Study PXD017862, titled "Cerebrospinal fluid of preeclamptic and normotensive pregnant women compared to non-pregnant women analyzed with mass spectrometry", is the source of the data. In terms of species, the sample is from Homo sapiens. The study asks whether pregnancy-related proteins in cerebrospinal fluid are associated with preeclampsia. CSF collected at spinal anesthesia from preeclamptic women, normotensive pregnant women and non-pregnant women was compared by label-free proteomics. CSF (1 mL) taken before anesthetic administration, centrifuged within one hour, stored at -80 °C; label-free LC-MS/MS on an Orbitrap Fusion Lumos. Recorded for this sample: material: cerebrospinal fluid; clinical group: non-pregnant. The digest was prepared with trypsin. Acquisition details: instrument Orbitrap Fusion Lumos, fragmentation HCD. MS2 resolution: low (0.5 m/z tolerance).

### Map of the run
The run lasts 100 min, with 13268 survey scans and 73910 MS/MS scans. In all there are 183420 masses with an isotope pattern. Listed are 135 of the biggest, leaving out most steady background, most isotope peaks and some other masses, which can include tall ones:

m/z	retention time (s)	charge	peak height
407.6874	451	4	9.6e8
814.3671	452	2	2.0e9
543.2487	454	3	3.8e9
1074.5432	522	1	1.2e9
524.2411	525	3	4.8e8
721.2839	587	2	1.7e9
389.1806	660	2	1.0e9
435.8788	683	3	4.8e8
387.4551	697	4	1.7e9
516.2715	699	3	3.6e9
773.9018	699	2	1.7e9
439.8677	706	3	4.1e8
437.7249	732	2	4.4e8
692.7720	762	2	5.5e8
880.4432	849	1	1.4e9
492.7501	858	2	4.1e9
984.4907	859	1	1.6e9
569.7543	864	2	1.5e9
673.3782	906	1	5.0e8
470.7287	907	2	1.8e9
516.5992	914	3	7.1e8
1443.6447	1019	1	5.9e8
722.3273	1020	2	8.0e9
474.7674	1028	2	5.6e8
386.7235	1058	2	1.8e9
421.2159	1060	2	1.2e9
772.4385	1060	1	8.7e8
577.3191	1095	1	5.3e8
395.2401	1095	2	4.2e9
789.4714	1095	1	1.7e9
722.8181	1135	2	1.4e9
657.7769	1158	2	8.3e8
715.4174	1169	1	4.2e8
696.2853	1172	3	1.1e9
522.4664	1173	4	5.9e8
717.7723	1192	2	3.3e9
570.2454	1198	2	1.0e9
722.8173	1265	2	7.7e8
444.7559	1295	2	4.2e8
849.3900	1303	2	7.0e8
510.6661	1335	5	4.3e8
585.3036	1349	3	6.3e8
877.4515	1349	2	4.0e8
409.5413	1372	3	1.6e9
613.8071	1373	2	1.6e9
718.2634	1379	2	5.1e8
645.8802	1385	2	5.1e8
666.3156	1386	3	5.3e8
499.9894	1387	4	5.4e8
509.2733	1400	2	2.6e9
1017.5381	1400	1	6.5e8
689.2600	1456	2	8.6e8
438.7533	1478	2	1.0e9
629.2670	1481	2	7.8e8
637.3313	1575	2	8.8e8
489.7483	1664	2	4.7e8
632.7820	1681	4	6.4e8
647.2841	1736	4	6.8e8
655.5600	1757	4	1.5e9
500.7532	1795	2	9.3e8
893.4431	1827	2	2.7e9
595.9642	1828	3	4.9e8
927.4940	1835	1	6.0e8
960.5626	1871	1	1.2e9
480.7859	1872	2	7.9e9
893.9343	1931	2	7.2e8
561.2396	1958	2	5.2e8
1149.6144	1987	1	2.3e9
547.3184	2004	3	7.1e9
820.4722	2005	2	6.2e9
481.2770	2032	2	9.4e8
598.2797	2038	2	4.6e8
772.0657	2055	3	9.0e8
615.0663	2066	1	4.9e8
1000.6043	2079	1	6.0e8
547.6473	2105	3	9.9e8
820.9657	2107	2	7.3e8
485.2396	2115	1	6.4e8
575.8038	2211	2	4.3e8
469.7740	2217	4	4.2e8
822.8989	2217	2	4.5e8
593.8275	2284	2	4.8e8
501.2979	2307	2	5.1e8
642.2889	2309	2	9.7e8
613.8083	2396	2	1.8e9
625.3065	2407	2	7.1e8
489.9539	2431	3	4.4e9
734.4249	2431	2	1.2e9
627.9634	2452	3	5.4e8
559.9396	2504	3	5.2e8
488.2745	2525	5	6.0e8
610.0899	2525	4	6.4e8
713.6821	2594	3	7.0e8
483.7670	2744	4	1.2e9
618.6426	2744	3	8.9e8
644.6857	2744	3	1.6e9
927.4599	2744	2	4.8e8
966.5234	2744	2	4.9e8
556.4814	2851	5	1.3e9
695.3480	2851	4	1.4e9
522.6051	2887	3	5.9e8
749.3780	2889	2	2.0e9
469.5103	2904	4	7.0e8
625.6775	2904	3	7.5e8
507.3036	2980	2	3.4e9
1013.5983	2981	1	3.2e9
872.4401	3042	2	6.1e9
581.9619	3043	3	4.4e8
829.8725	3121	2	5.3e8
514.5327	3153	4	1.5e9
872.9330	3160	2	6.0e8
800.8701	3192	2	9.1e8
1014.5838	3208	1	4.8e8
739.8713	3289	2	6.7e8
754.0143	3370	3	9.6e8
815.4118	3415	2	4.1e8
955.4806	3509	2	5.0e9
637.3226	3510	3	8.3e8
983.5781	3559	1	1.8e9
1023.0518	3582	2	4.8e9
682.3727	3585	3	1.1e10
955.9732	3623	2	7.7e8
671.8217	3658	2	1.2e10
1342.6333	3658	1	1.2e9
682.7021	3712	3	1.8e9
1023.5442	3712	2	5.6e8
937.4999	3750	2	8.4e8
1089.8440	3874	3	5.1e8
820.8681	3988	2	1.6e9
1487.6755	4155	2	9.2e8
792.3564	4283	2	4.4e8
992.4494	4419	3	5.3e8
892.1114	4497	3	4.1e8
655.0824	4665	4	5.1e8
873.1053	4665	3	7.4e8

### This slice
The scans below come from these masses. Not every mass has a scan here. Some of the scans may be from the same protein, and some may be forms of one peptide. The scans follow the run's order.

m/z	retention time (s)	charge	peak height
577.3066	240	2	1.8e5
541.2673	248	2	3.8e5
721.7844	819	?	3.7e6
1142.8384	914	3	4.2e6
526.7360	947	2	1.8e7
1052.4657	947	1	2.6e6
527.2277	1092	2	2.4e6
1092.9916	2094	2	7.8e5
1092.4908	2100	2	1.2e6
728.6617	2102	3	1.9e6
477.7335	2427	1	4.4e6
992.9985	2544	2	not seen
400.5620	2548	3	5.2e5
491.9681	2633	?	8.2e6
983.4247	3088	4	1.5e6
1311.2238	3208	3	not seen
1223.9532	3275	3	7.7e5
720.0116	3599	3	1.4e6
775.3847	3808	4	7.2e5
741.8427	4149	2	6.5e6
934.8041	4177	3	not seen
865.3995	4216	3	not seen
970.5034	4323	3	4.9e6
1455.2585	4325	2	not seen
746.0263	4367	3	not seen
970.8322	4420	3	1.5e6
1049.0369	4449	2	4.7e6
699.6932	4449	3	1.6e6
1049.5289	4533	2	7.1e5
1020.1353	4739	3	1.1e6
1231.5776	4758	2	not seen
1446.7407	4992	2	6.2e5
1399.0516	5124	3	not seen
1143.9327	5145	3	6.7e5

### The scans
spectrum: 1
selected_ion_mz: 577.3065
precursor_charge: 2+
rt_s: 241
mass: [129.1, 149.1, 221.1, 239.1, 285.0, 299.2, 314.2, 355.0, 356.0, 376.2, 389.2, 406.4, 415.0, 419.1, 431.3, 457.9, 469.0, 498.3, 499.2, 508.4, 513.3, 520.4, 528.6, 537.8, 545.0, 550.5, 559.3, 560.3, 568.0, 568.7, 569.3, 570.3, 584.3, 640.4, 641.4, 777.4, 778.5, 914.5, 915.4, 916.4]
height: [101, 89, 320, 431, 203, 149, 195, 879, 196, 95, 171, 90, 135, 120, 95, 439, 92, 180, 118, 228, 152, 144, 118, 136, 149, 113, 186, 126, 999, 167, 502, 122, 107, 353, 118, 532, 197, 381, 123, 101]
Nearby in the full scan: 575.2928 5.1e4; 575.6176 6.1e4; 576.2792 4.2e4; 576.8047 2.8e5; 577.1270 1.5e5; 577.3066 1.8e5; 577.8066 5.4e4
Matches:
1. HTHHAPLSPR picked at isotope +1 (prob. 99%)
Peak labels:
221.1,b2-H2O
239.1,b2
376.2,b3
389.2,y7 2+
457.9,y8 2+
508.4,y9 2+
513.3,b4
568.0,precursor-H2O 2+
569.3,y5
570.3,y5 isotope
584.3,b5
640.4,y6
641.4,y6 isotope
777.4,y7
778.5,y7 isotope
914.5,y8
915.4,y8 isotope

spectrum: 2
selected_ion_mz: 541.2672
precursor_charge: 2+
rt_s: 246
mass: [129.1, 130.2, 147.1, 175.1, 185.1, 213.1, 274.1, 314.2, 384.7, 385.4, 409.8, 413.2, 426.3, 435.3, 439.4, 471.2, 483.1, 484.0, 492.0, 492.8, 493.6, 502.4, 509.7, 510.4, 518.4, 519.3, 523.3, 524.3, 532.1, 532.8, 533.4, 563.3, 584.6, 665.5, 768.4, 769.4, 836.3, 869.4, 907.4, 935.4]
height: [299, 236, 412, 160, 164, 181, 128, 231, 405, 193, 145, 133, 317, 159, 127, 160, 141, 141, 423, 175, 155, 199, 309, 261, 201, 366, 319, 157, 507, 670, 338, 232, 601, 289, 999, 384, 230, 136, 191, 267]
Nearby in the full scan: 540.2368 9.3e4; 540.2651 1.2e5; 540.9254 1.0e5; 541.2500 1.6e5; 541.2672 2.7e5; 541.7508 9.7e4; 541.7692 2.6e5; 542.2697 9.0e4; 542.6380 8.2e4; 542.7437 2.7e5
Matches:
1. QYRN[+0.9840]GESVK (prob. 45%)
Peak labels:
129.1,y1-H2O
147.1,y1
274.1,b2-H2O
519.3,y5
532.1,precursor-H2O 2+
563.3,b4
836.3,b7
907.4,a8
935.4,b8

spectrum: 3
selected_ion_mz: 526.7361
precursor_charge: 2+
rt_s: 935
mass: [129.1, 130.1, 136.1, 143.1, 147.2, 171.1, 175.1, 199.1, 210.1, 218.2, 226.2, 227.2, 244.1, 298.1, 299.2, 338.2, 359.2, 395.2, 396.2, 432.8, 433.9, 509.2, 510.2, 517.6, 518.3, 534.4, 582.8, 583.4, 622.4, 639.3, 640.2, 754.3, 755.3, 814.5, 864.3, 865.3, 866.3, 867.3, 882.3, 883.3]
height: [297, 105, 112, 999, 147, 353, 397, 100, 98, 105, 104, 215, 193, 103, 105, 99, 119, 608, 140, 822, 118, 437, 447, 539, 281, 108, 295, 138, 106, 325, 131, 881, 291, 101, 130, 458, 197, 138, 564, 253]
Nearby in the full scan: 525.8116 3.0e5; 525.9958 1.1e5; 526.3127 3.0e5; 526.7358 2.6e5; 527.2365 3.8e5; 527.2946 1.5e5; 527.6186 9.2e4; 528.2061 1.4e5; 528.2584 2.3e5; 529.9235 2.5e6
Matches:
1. GLQDEDGYR (prob. 99%)
Peak labels:
136.1,imm. Y
143.1,a2
171.1,b2
175.1,y1
299.2,b3
338.2,y2
395.2,y3
510.2,y4
517.6,precursor-H2O 2+
639.3,y5
754.3,y6
755.3,y6 isotope
864.3,y7-H2O
865.3,y7-NH3
866.3,y7-NH3 isotope
882.3,y7
883.3,y7 isotope

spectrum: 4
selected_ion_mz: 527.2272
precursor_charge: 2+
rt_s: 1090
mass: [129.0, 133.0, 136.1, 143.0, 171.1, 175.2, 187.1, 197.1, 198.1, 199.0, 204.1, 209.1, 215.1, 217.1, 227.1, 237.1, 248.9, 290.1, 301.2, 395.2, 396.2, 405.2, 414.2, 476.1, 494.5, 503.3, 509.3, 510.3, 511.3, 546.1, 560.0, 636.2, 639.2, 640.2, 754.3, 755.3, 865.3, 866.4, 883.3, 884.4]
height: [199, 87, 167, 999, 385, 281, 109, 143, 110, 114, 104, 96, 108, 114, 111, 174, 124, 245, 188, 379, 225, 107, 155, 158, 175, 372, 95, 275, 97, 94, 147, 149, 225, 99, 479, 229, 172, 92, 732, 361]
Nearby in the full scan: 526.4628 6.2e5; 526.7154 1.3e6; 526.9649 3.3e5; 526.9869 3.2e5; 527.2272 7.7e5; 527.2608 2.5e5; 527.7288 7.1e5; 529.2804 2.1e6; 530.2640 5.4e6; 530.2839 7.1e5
Relative to scan 3, this peptide measures about 0.98 Da heavier. The peaks in common include that scan's b2, y1, y3, y4, y5 and y6.
Matches:
1. GLQ[+0.9840]DEDGYR (prob. 90%)
Peak labels:
136.1,imm. Y
143.0,a2
171.1,b2
175.2,y1
395.2,y3
510.3,y4
511.3,y4 isotope
639.2,y5
640.2,y5 isotope
754.3,y6
755.3,y6 isotope
865.3,y7-H2O
866.4,y7-H2O isotope
883.3,y7
884.4,y7 isotope

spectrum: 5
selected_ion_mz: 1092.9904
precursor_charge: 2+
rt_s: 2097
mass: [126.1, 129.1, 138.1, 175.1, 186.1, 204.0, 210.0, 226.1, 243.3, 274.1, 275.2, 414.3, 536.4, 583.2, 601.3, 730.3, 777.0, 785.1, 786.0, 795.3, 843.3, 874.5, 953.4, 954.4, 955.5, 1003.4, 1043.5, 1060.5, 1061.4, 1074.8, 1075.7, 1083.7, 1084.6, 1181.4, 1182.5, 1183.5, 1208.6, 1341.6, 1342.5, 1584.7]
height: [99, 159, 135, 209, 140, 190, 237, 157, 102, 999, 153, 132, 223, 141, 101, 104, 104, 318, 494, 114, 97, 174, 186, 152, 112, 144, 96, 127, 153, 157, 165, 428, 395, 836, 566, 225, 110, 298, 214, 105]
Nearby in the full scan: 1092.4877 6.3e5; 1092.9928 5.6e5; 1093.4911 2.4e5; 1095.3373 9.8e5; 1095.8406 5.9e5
Matches:
1. ETNKQELC[+57.0215]PMGTGSDFDVR picked at isotope +1 (prob. 99%)
Peak labels:
175.1,y1
274.1,y2
536.4,y4
583.2,b5-H2O
601.3,b5
730.3,b6
795.3,y7
843.3,b7
953.4,y9
1003.4,b8
1083.7,precursor-H2O 2+
1181.4,y11
1182.5,y11 isotope
1341.6,y12
1342.5,y12 isotope

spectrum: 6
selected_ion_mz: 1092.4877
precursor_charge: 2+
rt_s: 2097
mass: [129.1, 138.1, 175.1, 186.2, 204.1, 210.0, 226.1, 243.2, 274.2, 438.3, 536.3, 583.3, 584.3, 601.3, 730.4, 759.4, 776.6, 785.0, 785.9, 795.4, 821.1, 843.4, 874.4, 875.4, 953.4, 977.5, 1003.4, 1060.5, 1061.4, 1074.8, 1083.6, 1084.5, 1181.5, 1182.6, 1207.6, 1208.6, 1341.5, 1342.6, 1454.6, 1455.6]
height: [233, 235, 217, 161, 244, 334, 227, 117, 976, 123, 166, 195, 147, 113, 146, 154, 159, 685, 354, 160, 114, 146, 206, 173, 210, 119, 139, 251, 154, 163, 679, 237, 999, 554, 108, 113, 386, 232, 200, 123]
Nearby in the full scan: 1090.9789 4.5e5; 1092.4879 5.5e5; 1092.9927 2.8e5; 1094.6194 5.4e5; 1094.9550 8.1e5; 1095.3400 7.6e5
Matches:
1. ETNKQELC[+57.0215]PMGTGSDFDVR (prob. 99%)
Peak labels:
175.1,y1
274.2,y2
536.3,y4
583.3,b5-H2O
601.3,b5
730.4,b6
795.4,y7
843.4,b7
953.4,y9
977.5,y17 2+
1003.4,b8
1083.6,precursor-H2O 2+
1084.5,y10
1181.5,y11
1182.6,y11 isotope
1341.5,y12
1342.6,y12 isotope
1454.6,y13
1455.6,y13 isotope

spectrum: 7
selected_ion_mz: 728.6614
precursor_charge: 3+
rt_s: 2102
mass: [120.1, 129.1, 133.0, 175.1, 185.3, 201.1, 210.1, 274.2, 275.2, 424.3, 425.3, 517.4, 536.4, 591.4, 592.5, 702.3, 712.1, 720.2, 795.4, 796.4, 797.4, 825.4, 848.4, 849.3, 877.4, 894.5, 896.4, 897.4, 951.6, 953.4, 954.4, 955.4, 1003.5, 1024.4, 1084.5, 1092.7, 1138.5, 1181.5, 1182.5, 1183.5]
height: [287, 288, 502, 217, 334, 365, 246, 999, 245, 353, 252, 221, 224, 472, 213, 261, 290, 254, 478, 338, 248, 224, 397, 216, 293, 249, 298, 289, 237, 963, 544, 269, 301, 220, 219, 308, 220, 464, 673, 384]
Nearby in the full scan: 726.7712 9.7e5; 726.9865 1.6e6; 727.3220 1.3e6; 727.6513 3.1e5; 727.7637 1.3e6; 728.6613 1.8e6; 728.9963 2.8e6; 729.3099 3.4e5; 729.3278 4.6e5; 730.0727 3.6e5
The same neutral mass as scan 6, at another charge and at about the same time. Shared peaks include scan 6's b8, y1, y2, y4, y7, y9, y10 and y11.
Matches:
1. ETNKQELC[+57.0215]PMGTGSDFDVR (prob. 90%)
Peak labels:
120.1,imm. F
175.1,y1
274.2,y2
536.4,y4
591.4,y11 2+
702.3,a6
795.4,y7
896.4,y8
953.4,y9
954.4,y9 isotope
1003.5,b8
1084.5,y10
1181.5,y11

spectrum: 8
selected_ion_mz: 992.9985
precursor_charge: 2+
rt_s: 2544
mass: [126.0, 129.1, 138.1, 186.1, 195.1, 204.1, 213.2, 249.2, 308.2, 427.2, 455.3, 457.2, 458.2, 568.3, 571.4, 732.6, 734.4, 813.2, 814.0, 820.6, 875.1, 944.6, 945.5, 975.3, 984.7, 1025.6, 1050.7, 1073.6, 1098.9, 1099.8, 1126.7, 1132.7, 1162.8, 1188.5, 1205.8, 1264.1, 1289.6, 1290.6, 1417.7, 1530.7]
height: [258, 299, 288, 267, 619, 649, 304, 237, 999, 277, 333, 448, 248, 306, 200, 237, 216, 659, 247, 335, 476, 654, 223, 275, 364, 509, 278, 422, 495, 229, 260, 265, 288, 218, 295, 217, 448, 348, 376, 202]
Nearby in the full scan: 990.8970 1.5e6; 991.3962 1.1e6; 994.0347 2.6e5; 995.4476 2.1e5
Matches:
1. GHLFLQTDQ[+0.9840]PIYNPGQR (prob. 98%)
Peak labels:
195.1,b2
308.2,b3
427.2,a4
455.3,b4
457.2,y4
568.3,b5
571.4,y5
734.4,y6
944.6,y8
945.5,y8 isotope
1073.6,y9
1188.5,y10
1289.6,y11
1290.6,y11 isotope
1417.7,y12
1530.7,y13

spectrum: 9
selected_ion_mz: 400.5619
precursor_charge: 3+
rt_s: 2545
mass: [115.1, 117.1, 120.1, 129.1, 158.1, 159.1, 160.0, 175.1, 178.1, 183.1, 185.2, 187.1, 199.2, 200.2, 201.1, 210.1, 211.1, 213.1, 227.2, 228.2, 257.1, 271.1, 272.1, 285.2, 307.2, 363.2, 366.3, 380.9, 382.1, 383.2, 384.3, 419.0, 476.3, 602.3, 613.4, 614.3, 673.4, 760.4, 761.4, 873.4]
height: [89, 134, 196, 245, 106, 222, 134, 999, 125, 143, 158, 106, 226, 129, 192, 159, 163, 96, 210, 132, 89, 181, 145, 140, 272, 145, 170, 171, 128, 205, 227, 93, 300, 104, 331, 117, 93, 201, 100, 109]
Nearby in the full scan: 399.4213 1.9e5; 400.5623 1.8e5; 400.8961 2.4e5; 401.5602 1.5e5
Matches:
1. VQVLFHIMGR (prob. 99%)
Peak labels:
120.1,imm. F
158.1,y1-NH3
175.1,y1
210.1,b2-H2O
211.1,b2-NH3
285.2,b5-H2O 2+
307.2,y5 2+
363.2,y3
380.9,y6 2+
476.3,y4
613.4,y5
614.3,y5 isotope
760.4,y6
761.4,y6 isotope
873.4,y7

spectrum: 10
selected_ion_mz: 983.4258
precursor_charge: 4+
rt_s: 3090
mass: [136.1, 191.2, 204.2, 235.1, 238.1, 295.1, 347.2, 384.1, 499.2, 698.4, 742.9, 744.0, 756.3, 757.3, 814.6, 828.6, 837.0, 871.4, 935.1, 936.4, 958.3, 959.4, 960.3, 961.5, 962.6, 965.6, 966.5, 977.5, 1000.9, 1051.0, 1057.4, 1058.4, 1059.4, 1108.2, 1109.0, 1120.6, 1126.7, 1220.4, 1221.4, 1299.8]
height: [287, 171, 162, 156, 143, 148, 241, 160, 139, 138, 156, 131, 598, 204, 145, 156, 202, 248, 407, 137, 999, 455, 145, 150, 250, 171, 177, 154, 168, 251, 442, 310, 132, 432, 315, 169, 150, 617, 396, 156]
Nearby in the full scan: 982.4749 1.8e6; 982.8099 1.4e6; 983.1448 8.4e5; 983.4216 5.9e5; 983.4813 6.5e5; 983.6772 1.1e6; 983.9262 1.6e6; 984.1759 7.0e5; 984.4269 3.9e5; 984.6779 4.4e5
Matches:
1. SMQPGSDQNHFC[+57.0215]QPTDVAVDPGTGAIYVSDGYC[+57.0215]NSR (prob. 90%)
Peak labels:
136.1,imm. Y
347.2,b3
756.3,y6
757.3,y6 isotope
871.4,y7
958.3,y8
959.4,y8 isotope
965.6,b17 2+
1000.9,b18 2+
1057.4,y9
1058.4,y9 isotope
1108.2,b20 2+ or y21 2+
1220.4,y10
1221.4,y10 isotope
1299.8,b25 2+

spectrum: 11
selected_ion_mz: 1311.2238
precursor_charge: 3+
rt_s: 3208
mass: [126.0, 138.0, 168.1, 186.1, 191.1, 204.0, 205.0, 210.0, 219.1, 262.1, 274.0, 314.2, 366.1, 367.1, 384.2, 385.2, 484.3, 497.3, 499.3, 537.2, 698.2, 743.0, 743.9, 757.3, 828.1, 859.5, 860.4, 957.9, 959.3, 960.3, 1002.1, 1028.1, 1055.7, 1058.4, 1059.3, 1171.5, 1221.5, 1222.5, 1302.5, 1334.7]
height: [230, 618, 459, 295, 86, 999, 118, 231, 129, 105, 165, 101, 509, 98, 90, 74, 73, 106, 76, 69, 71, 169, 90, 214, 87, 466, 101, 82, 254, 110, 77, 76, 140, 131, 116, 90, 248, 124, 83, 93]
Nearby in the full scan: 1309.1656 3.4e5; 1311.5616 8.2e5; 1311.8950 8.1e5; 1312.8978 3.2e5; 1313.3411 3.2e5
Matches:
1. SMQPGSDQNHFC[+57.0215]QPTDVAVDPGTGAIYVSDGYC[+57.0215]N[+0.9840]SR (prob. 90%)
Peak labels:
191.1,a2
219.1,b2
262.1,y2
484.3,b5-NH3
537.2,y4
757.3,y6
859.5,y16 2+
957.9,y18-NH3 2+ or y18-H2O 2+
959.3,y8
960.3,y8 isotope
1002.1,y19 2+
1058.4,y9
1221.5,y10
1222.5,y10 isotope
1334.7,y11

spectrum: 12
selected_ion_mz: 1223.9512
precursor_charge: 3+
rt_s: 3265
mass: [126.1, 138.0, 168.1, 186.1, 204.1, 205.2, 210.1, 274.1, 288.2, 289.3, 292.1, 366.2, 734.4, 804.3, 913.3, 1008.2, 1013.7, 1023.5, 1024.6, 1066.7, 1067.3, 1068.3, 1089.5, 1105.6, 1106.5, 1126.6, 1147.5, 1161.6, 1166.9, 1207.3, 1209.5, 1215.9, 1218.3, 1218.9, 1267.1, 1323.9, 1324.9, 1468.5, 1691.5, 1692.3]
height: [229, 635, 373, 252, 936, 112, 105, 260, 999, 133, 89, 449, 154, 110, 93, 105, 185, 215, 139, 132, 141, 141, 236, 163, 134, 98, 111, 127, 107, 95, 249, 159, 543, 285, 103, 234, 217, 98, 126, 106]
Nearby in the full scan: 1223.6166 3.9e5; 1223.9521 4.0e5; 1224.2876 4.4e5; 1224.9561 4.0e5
Matches:
1. FKETTRPFSNEC[+57.0215]LGTTRPVVPIDSSDFALDIR picked at isotope +1 (prob. 30%)
2. FKETTRPFSN[+0.9840]EC[+57.0215]LGTTRPVVPIDSSDFALDIR (prob. 5%)
Peak labels for the leading candidate:
288.2,y2
734.4,y6
1013.7,b17 2+
1023.5,y9
1024.6,y9 isotope
1166.9,y21 2+
1209.5,b21 2+
1323.9,b23 2+
1468.5,b26 2+
1691.5,b30 2+

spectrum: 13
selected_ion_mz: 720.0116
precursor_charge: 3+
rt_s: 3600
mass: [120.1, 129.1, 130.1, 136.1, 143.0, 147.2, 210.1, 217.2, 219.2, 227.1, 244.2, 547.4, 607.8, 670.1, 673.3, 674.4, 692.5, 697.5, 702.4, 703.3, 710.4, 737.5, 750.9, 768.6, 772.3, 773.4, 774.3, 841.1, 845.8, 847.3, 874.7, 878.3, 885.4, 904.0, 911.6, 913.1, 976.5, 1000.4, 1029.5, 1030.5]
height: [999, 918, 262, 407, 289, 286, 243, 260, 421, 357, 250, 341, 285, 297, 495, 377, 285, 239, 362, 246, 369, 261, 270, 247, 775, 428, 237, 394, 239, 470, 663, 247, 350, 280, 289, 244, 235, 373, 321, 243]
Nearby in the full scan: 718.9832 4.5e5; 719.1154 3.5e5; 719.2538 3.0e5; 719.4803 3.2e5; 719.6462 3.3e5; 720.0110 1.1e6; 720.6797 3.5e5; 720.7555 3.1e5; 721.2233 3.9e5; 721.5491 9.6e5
Matches:
1. REEEEVLDQ[+0.9840]GDFYSLLSK (prob. 75%)
2. REEEEVLDQGDFYSLLSK picked at isotope +1 (prob. 5%)
A deamidated peptide is hard to tell from a heavier isotope of the unmodified one.
Peak labels for the leading candidate:
120.1,imm. F
129.1,a1 or y1-H2O
136.1,imm. Y
147.2,y1
217.2,y2-NH3
547.4,y5
673.3,b5
710.4,y6
772.3,b6
773.4,b6 isotope
885.4,b7
1000.4,b8
1029.5,y9
1030.5,y9 isotope

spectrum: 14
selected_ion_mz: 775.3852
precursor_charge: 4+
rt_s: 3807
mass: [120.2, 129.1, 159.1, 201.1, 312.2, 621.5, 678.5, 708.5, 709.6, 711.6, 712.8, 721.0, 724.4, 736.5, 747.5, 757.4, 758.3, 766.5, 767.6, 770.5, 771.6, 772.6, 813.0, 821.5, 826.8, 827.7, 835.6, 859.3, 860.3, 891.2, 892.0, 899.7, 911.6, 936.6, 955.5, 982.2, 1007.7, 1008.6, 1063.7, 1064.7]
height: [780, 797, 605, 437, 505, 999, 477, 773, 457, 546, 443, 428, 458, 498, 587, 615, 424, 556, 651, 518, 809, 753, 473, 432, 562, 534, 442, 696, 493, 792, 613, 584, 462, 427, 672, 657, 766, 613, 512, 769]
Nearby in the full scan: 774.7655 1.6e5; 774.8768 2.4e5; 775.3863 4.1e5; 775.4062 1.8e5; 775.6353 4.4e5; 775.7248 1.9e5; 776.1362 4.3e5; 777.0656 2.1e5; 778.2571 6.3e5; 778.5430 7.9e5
Matches:
1. LQETSNWLLSQQ[+0.9840]QADGSFQDLSPVIHR (prob. 25%)
2. LQETSNWLLSQ[+0.9840]QQADGSFQDLSPVIHR (prob. 20%)
3. LQETSNWLLSQQQ[+0.9840]ADGSFQDLSPVIHR (prob. 15%)
4. LQ[+0.9840]ETSNWLLSQQQADGSFQDLSPVIHR (prob. 10%)
The site of the modification is ambiguous.
Peak labels for the leading candidate:
120.2,imm. F
159.1,imm. W
312.2,y2
621.5,y5
708.5,y6
709.6,y6 isotope
771.6,y14 2+
821.5,y7
835.6,y15 2+
859.3,b7
860.3,b7 isotope
936.6,y8
1007.7,y18 2+
1064.7,y9

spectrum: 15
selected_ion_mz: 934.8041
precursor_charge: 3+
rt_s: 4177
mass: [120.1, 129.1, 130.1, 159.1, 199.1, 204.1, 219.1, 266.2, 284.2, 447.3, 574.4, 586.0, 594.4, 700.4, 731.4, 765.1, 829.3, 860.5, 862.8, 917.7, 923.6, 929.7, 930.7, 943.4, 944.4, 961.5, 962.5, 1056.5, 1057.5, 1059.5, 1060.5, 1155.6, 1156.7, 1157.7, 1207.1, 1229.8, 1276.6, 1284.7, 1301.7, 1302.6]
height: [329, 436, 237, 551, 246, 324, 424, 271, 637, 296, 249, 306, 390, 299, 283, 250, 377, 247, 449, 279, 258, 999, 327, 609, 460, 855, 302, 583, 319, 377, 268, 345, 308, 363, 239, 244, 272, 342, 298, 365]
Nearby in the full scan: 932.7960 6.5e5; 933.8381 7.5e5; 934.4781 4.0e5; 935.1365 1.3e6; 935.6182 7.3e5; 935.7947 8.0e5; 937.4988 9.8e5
Matches:
1. ISQACELHVAGFDFEVLNEGFLVHK (prob. 90%)
Peak labels:
120.1,imm. F
129.1,y1-H2O
266.2,y2-H2O
284.2,y2
700.4,y6
765.1,y13-H2O 2+
829.3,y7
943.4,y8
944.4,y8 isotope
961.5,y17 2+
1056.5,y9
1057.5,y9 isotope
1155.6,y10
1156.7,y10 isotope
1284.7,y11
1301.7,y23 2+

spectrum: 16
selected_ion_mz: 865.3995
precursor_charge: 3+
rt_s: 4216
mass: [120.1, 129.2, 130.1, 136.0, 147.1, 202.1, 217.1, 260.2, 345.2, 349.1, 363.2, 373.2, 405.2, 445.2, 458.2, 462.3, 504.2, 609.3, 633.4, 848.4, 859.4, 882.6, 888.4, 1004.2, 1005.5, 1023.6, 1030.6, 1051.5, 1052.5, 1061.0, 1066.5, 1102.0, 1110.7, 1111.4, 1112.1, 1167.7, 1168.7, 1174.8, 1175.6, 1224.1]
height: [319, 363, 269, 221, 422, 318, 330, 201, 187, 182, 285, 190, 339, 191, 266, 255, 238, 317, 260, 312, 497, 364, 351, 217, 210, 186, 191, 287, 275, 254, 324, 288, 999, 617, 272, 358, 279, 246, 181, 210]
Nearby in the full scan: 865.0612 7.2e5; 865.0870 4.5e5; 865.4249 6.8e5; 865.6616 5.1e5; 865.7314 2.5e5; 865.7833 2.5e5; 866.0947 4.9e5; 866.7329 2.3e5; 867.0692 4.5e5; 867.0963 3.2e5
Matches:
1. EEGSDIEDEDMEELLNDTRLLK picked at isotope +1 (prob. 45%)
Peak labels:
129.2,y1-H2O
147.1,y1
260.2,y2
373.2,y3
1004.2,b9
1102.0,b19-H2O 2+
1110.7,b19 2+
1167.7,b20 2+

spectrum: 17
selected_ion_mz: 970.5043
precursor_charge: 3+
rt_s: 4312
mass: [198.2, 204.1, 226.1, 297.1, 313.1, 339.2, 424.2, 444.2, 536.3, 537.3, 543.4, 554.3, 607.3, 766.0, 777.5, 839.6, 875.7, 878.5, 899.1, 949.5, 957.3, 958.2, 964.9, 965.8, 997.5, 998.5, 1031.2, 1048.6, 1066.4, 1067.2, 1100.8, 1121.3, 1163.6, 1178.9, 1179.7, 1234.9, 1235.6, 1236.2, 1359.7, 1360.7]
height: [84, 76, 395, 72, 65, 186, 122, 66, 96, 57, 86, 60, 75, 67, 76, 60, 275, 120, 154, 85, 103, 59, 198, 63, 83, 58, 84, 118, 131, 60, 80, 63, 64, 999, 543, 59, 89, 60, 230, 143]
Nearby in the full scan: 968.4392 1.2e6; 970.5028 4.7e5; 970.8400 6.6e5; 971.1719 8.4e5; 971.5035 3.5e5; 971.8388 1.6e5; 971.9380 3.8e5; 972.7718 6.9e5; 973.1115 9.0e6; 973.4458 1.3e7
Matches:
1. QSPQLPQAFYPVGHPVDVSFGDLLAAR (prob. 90%)
Peak labels:
198.2,b2-H2O
313.1,b3
424.2,b4-NH3
536.3,b5-H2O
543.4,y5
554.3,b5
777.5,y15 2+
875.7,y17 2+
899.1,y25 3+
949.5,y9
957.3,y18 2+
964.9,precursor-H2O 3+
997.5,b9
998.5,b9 isotope
1048.6,y10
1066.4,y20 2+
1121.3,y21-H2O 2+
1163.6,y11
1178.9,y22 2+
1235.6,y23 2+
1359.7,y13
1360.7,y13 isotope

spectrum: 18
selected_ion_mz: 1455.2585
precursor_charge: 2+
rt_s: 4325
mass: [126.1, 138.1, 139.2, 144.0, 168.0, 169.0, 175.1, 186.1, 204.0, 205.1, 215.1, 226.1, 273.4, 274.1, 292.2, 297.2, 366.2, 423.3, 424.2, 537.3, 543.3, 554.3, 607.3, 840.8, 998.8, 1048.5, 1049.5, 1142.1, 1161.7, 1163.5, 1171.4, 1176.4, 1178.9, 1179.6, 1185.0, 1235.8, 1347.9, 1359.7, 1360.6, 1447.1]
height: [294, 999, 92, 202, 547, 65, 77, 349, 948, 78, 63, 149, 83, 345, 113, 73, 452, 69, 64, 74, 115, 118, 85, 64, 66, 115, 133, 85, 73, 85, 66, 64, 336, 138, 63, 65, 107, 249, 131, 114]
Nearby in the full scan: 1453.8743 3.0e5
Same neutral mass as scan 17, in a different charge state and at about the same time. Shared peaks include scan 17's b5, y5, y10, y11, y13 and y22 2+.
Matches:
1. QSPQLPQAFYPVGHPVDVSFGDLLAAR (prob. 90%)
Peak labels:
175.1,y1
423.3,b4-H2O
537.3,b5-NH3
543.3,y5
554.3,b5
1048.5,y10
1163.5,y11
1178.9,y22 2+
1347.9,y25 2+
1359.7,y13
1360.6,y13 isotope
1447.1,precursor-NH3 2+

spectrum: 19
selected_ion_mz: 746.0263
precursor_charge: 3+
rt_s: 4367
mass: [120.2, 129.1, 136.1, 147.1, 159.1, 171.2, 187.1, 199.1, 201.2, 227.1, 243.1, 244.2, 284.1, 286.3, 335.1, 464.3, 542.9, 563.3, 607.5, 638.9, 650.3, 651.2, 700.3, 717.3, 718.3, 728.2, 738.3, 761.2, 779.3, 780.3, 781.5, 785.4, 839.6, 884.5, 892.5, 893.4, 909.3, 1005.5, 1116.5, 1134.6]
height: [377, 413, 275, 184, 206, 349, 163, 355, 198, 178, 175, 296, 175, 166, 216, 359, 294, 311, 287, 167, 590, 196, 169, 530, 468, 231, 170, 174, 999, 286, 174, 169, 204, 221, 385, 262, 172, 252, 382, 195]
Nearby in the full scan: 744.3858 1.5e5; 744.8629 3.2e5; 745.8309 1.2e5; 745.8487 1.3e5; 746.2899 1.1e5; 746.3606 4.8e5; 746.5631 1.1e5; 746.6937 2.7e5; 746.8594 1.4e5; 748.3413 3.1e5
Matches:
1. VVSVEDDGTVTELLESVEC[+57.0215]R (prob. 99%)
Peak labels:
171.2,a2
199.1,b2
286.3,b3
335.1,y2
464.3,y3
542.9,b11-H2O 2+
563.3,y4
607.5,b12-H2O 2+
650.3,y5
651.2,y5 isotope
779.3,y6
780.3,y6 isotope
785.4,b15-H2O 2+ or b15-NH3 2+
884.5,b9-H2O
892.5,y7
893.4,y7 isotope
1005.5,y8
1116.5,y9-H2O
1134.6,y9

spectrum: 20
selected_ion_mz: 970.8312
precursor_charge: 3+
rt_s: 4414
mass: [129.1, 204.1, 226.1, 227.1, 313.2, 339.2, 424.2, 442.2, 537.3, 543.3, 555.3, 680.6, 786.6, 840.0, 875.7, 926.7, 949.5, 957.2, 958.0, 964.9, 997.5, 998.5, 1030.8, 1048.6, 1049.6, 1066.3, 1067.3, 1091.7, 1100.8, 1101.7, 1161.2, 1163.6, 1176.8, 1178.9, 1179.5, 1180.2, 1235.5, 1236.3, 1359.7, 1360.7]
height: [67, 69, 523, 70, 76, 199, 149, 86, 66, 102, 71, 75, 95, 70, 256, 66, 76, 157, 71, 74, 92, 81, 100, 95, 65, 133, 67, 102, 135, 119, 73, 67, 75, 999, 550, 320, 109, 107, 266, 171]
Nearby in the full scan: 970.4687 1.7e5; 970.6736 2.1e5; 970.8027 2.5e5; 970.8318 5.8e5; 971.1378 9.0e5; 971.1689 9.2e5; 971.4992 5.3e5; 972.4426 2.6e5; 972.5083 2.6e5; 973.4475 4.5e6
Matches:
1. Q[+0.9840]SPQLPQAFYPVGHPVDVSFGDLLAAR (prob. 40%)
2. QSPQ[+0.9840]LPQAFYPVGHPVDVSFGDLLAAR (prob. 40%)
The site of the modification is ambiguous.
Peak labels for the leading candidate:
424.2,b4-H2O
442.2,b4
537.3,b5-H2O
543.3,y5
555.3,b5
680.6,y13 2+
875.7,y17 2+
949.5,y9
957.2,y18 2+
964.9,precursor-H2O 3+
1030.8,y19 2+
1048.6,y10
1049.6,y10 isotope
1066.3,y20 2+
1163.6,y11
1178.9,y22 2+
1235.5,y23 2+
1359.7,y13 or b26-H2O 2+

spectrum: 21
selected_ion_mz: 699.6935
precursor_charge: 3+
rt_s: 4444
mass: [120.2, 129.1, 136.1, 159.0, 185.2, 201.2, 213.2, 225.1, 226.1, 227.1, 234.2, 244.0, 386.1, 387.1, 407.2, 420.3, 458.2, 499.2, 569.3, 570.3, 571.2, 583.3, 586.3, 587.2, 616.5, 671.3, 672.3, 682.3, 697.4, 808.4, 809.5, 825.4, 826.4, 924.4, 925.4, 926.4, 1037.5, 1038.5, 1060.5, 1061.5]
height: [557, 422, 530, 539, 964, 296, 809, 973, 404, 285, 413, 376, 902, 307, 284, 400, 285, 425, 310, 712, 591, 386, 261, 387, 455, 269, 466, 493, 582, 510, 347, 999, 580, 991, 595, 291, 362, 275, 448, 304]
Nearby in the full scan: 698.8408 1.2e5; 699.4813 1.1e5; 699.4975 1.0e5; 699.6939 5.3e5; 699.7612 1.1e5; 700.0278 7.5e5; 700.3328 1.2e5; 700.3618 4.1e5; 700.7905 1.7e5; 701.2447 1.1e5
Matches:
1. VLLDAGFTNELVQNYWSK (prob. 99%)
Peak labels:
120.2,imm. F
129.1,y1-H2O
136.1,imm. Y
159.0,imm. W
185.2,a2
213.2,b2
234.2,y2
420.3,y3
569.3,b6
583.3,y4
587.2,b11 2+
697.4,y5
825.4,y6
826.4,y6 isotope
924.4,y7
925.4,y7 isotope
1037.5,y8
1038.5,y8 isotope
1060.5,b10
1061.5,b10 isotope

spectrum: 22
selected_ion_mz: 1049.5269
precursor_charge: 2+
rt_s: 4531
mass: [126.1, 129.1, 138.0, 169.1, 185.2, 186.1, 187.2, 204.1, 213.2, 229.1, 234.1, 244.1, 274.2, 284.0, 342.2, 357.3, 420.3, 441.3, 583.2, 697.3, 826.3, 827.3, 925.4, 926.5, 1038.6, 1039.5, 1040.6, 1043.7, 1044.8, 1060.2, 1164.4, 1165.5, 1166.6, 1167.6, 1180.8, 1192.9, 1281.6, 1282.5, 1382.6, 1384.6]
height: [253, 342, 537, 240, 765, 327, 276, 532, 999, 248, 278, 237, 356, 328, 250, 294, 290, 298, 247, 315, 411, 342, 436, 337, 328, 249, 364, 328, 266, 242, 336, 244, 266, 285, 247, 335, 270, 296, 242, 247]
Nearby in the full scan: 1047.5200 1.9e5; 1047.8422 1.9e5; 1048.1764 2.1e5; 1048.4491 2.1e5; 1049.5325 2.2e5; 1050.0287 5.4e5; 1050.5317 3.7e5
Relative to scan 21, the neutral mass is about 0.98 Da heavier. The peaks in common include that scan's b2, y2, y3, y4 and y5.
Matches:
1. VLLDAGFTNELVQ[+0.9840]NYWSK (prob. 95%)
Peak labels:
129.1,y1-H2O
185.2,a2
213.2,b2
234.1,y2
420.3,y3
441.3,b4
583.2,y4
697.3,y5
826.3,y6
925.4,y7
1038.6,y8
1039.5,y8 isotope
1040.6,precursor-H2O 2+
1167.6,y9
1281.6,y10
1382.6,y11

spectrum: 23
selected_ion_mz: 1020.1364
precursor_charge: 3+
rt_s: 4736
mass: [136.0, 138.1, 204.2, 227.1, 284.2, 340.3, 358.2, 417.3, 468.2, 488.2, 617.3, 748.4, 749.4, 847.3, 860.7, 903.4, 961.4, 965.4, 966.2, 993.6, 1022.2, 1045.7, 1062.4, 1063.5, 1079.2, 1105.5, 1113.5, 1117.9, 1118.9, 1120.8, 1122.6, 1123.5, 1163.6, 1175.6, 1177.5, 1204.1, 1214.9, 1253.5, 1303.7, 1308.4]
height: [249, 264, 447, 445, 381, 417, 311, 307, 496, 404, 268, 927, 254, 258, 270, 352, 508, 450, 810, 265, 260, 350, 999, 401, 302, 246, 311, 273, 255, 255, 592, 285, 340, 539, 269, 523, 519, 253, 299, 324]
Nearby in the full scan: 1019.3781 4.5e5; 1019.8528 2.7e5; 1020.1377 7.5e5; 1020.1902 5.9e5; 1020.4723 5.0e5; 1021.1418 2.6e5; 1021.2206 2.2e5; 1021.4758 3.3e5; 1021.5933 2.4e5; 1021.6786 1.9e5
Matches:
1. EEVLQYCQEMYPELQITNVMEANQR (prob. 99%)
Peak labels:
136.0,imm. Y
358.2,b3
417.3,y3
488.2,y4
617.3,y5
748.4,y6
749.4,y6 isotope
847.3,y7 or b7-H2O
903.4,y15 2+
961.4,y8
993.6,b8
1062.4,y9
1063.5,y9 isotope
1105.5,b9-NH3
1122.6,b9
1123.5,b9 isotope
1175.6,y10
1253.5,b10
1303.7,y11

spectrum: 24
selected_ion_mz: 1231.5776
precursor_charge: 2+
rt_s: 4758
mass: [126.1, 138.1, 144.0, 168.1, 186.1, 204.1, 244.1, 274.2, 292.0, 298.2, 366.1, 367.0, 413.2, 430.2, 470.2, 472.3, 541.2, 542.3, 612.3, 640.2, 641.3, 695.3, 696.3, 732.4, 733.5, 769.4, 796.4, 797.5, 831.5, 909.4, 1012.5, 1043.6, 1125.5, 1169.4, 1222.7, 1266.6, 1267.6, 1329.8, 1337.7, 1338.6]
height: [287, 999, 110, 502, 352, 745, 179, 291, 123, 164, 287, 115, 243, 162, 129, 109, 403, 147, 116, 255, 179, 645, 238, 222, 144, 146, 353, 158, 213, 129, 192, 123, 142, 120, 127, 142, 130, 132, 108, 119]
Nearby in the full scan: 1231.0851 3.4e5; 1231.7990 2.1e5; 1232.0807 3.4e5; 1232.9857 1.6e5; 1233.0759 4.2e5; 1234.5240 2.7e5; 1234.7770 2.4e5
Matches:
1. [-17.0265]-QWDQVEQDLADELITPQGHEK (prob. 99%)
Peak labels:
298.2,b2
413.2,y3 or b3
470.2,y4
541.2,b4
542.3,b4 isotope
612.3,a5
640.2,b5
695.3,y6
696.3,y6 isotope
769.4,b6
796.4,y7
797.5,y7 isotope
909.4,y8
1012.5,b8
1125.5,b9
1222.7,precursor-H2O 2+
1266.6,y11
1267.6,y11 isotope
1337.7,y12

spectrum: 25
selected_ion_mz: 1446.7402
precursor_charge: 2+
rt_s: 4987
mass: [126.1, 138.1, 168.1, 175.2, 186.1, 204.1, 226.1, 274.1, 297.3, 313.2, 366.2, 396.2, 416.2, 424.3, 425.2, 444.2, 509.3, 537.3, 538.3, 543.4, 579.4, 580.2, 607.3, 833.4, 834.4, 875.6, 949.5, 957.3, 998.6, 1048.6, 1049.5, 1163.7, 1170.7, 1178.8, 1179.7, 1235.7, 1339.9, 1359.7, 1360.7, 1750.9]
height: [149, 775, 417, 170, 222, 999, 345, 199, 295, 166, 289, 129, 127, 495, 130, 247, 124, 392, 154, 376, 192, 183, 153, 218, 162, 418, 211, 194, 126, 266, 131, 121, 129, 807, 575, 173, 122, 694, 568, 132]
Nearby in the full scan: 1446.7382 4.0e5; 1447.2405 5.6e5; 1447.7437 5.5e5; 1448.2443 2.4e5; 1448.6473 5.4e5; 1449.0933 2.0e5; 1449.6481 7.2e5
Against scan 17, this peptide measures about 17.03 Da lighter. The peaks in common include that scan's y5, y9, y10, y11, y13, y17 2+, y18 2+ and y22 2+. Moved by the same mass: scan 17's b5 to 537.3.
Matches:
1. [-17.0265]-QSPQLPQAFYPVGHPVDVSFGDLLAAR (prob. 90%)
Peak labels:
175.2,y1
396.2,a4
424.3,b4
425.2,b4 isotope
509.3,a5
537.3,b5
538.3,b5 isotope
543.4,y5
833.4,b8
875.6,y17 2+
949.5,y9
957.3,y18 2+
1048.6,y10
1049.5,y10 isotope
1163.7,y11
1178.8,y22 2+
1359.7,y13
1360.7,y13 isotope

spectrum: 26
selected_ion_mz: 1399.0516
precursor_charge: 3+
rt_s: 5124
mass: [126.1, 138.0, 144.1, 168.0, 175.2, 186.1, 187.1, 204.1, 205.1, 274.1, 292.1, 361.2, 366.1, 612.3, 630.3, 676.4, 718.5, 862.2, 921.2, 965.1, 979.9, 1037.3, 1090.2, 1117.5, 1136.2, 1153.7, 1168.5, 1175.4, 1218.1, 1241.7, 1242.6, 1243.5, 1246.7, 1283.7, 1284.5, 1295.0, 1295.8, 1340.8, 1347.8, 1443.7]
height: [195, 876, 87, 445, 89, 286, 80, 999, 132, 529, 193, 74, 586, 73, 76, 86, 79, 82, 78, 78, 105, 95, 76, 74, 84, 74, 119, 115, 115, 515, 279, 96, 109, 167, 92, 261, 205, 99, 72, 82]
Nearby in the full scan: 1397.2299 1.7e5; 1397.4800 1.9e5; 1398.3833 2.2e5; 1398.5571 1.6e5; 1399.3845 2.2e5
Matches:
1. FITQWGEESSGSSPLPGQFTVPHSLALVPLLGQLC[+57.0215]VADR picked at isotope +1 (prob. 85%)
Peak labels:
175.2,y1
361.2,y3
676.4,b5
718.5,y13-H2O 2+
862.2,b7
1153.7,y21 2+
1218.1,y22 2+
1241.7,y11
1242.6,y11 isotope
1295.0,y24 2+
1340.8,y12
1443.7,y27 2+

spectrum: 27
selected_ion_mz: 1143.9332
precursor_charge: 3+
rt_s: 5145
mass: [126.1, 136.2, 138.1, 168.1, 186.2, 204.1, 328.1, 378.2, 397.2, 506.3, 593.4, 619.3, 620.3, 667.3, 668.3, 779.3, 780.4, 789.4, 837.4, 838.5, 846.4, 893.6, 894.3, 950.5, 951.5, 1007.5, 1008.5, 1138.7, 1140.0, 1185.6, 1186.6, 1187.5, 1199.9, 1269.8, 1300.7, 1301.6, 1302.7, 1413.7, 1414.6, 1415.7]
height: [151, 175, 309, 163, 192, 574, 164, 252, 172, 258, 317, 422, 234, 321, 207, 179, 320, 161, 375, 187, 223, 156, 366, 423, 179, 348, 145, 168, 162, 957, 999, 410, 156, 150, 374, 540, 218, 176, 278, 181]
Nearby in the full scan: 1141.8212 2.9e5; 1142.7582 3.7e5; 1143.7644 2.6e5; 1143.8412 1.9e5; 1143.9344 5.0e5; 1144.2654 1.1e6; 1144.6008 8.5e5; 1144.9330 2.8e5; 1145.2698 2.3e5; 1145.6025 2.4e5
Matches:
1. FVYQQ[+0.9840]IGLGPIEEDTILVIDPNNAAVLQSSGK (prob. 45%)
2. FVYQ[+0.9840]QIGLGPIEEDTILVIDPNNAAVLQSSGK (prob. 40%)
The site of the modification is ambiguous.
Peak labels for the leading candidate:
136.2,imm. Y
186.2,y2-H2O
204.1,y2
378.2,y4
506.3,y5
593.4,y12 2+
619.3,y6
667.3,b5
780.4,b6
789.4,y8
837.4,b7
838.5,b7 isotope
846.4,b15 2+
950.5,b8
951.5,b8 isotope
1007.5,b9
1008.5,b9 isotope
1185.6,y12
1300.7,y13
1413.7,y14

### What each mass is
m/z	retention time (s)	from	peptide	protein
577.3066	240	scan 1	HTHHAPLSPR picked at isotope +1	F5
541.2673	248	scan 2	QYRN[+0.9840]GESVK (only a guess)	C4B (or a close relative), if the peptide is right
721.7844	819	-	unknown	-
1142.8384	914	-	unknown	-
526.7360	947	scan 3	GLQDEDGYR	C4B (or a close relative)
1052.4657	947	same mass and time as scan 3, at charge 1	GLQDEDGYR	C4B (or a close relative)
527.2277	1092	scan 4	GLQ[+0.9840]DEDGYR	C4B (or a close relative)
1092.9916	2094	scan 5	ETNKQELC[+57.0215]PMGTGSDFDVR picked at isotope +1	SLITRK4
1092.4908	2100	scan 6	ETNKQELC[+57.0215]PMGTGSDFDVR	SLITRK4
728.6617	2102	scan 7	ETNKQELC[+57.0215]PMGTGSDFDVR	SLITRK4
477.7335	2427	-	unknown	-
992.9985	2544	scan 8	GHLFLQTDQ[+0.9840]PIYNPGQR	C4B (or a close relative)
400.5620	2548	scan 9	VQVLFHIMGR	TMEM132D (or a close relative)
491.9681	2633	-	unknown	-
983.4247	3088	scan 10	SMQPGSDQNHFC[+57.0215]QPTDVAVDPGTGAIYVSDGYC[+57.0215]NSR	PAM
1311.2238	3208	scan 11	SMQPGSDQNHFC[+57.0215]QPTDVAVDPGTGAIYVSDGYC[+57.0215]N[+0.9840]SR	PAM
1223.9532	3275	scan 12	FKETTRPFSNEC[+57.0215]LGTTRPVVPIDSSDFALDIR picked at isotope +1 (only a guess)	PAM, if the peptide is right
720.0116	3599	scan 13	REEEEVLDQ[+0.9840]GDFYSLLSK (uncertain)	PAM
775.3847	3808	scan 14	LQETSNWLLSQQ[+0.9840]QADGSFQDLSPVIHR (only a guess)	C4B, if the peptide is right
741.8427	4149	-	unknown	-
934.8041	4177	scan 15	ISQACELHVAGFDFEVLNEGFLVHK	B4GAT1
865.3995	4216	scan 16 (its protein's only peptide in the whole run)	EEGSDIEDEDMEELLNDTRLLK picked at isotope +1 (only a guess)	DDX55, if the peptide is right (rests on one peptide)
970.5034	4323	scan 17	QSPQLPQAFYPVGHPVDVSFGDLLAAR	PAM
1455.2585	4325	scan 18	QSPQLPQAFYPVGHPVDVSFGDLLAAR	PAM
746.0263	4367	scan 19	VVSVEDDGTVTELLESVEC[+57.0215]R	TMEM132D
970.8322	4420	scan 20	Q[+0.9840]SPQLPQAFYPVGHPVDVSFGDLLAAR (site uncertain)	PAM
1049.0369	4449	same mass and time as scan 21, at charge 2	VLLDAGFTNELVQNYWSK	CACNA2D1
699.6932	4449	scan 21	VLLDAGFTNELVQNYWSK	CACNA2D1
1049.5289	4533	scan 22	VLLDAGFTNELVQ[+0.9840]NYWSK	CACNA2D1
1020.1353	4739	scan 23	EEVLQYCQEMYPELQITNVMEANQR	APLP2
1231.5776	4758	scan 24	[-17.0265]-QWDQVEQDLADELITPQGHEK	GNPTG
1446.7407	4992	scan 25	[-17.0265]-QSPQLPQAFYPVGHPVDVSFGDLLAAR	PAM
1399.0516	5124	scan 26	FITQWGEESSGSSPLPGQFTVPHSLALVPLLGQLC[+57.0215]VADR picked at isotope +1	PAM
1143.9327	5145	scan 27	FVYQQ[+0.9840]IGLGPIEEDTILVIDPNNAAVLQSSGK (site uncertain)	PAM

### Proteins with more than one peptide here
- Scans 3, 4 and 8: 2 peptides of Complement C4-B (C4B, P0C0L5). These scans cover residues 139-155 and 1605-1613 of its 1744 residues. Each could also come from a close relative. Scans 2 and 14 may belong here too.
- Scans 9 and 19: 2 peptides of Transmembrane protein 132D (TMEM132D, Q14C87). These scans cover residues 145-154 and 454-473 of its 1099 residues. 1 of the peptides could also come from a close relative.
- Scans 10, 11, 13, 17, 18, 20, 25, 26 and 27: 5 peptides of Peptidyl-glycine alpha-amidating monooxygenase (PAM, P19021). These scans cover residues 261-287, 379-396, 544-575, 620-655 and 665-703 of its 973 residues. Scan 12 may belong here too.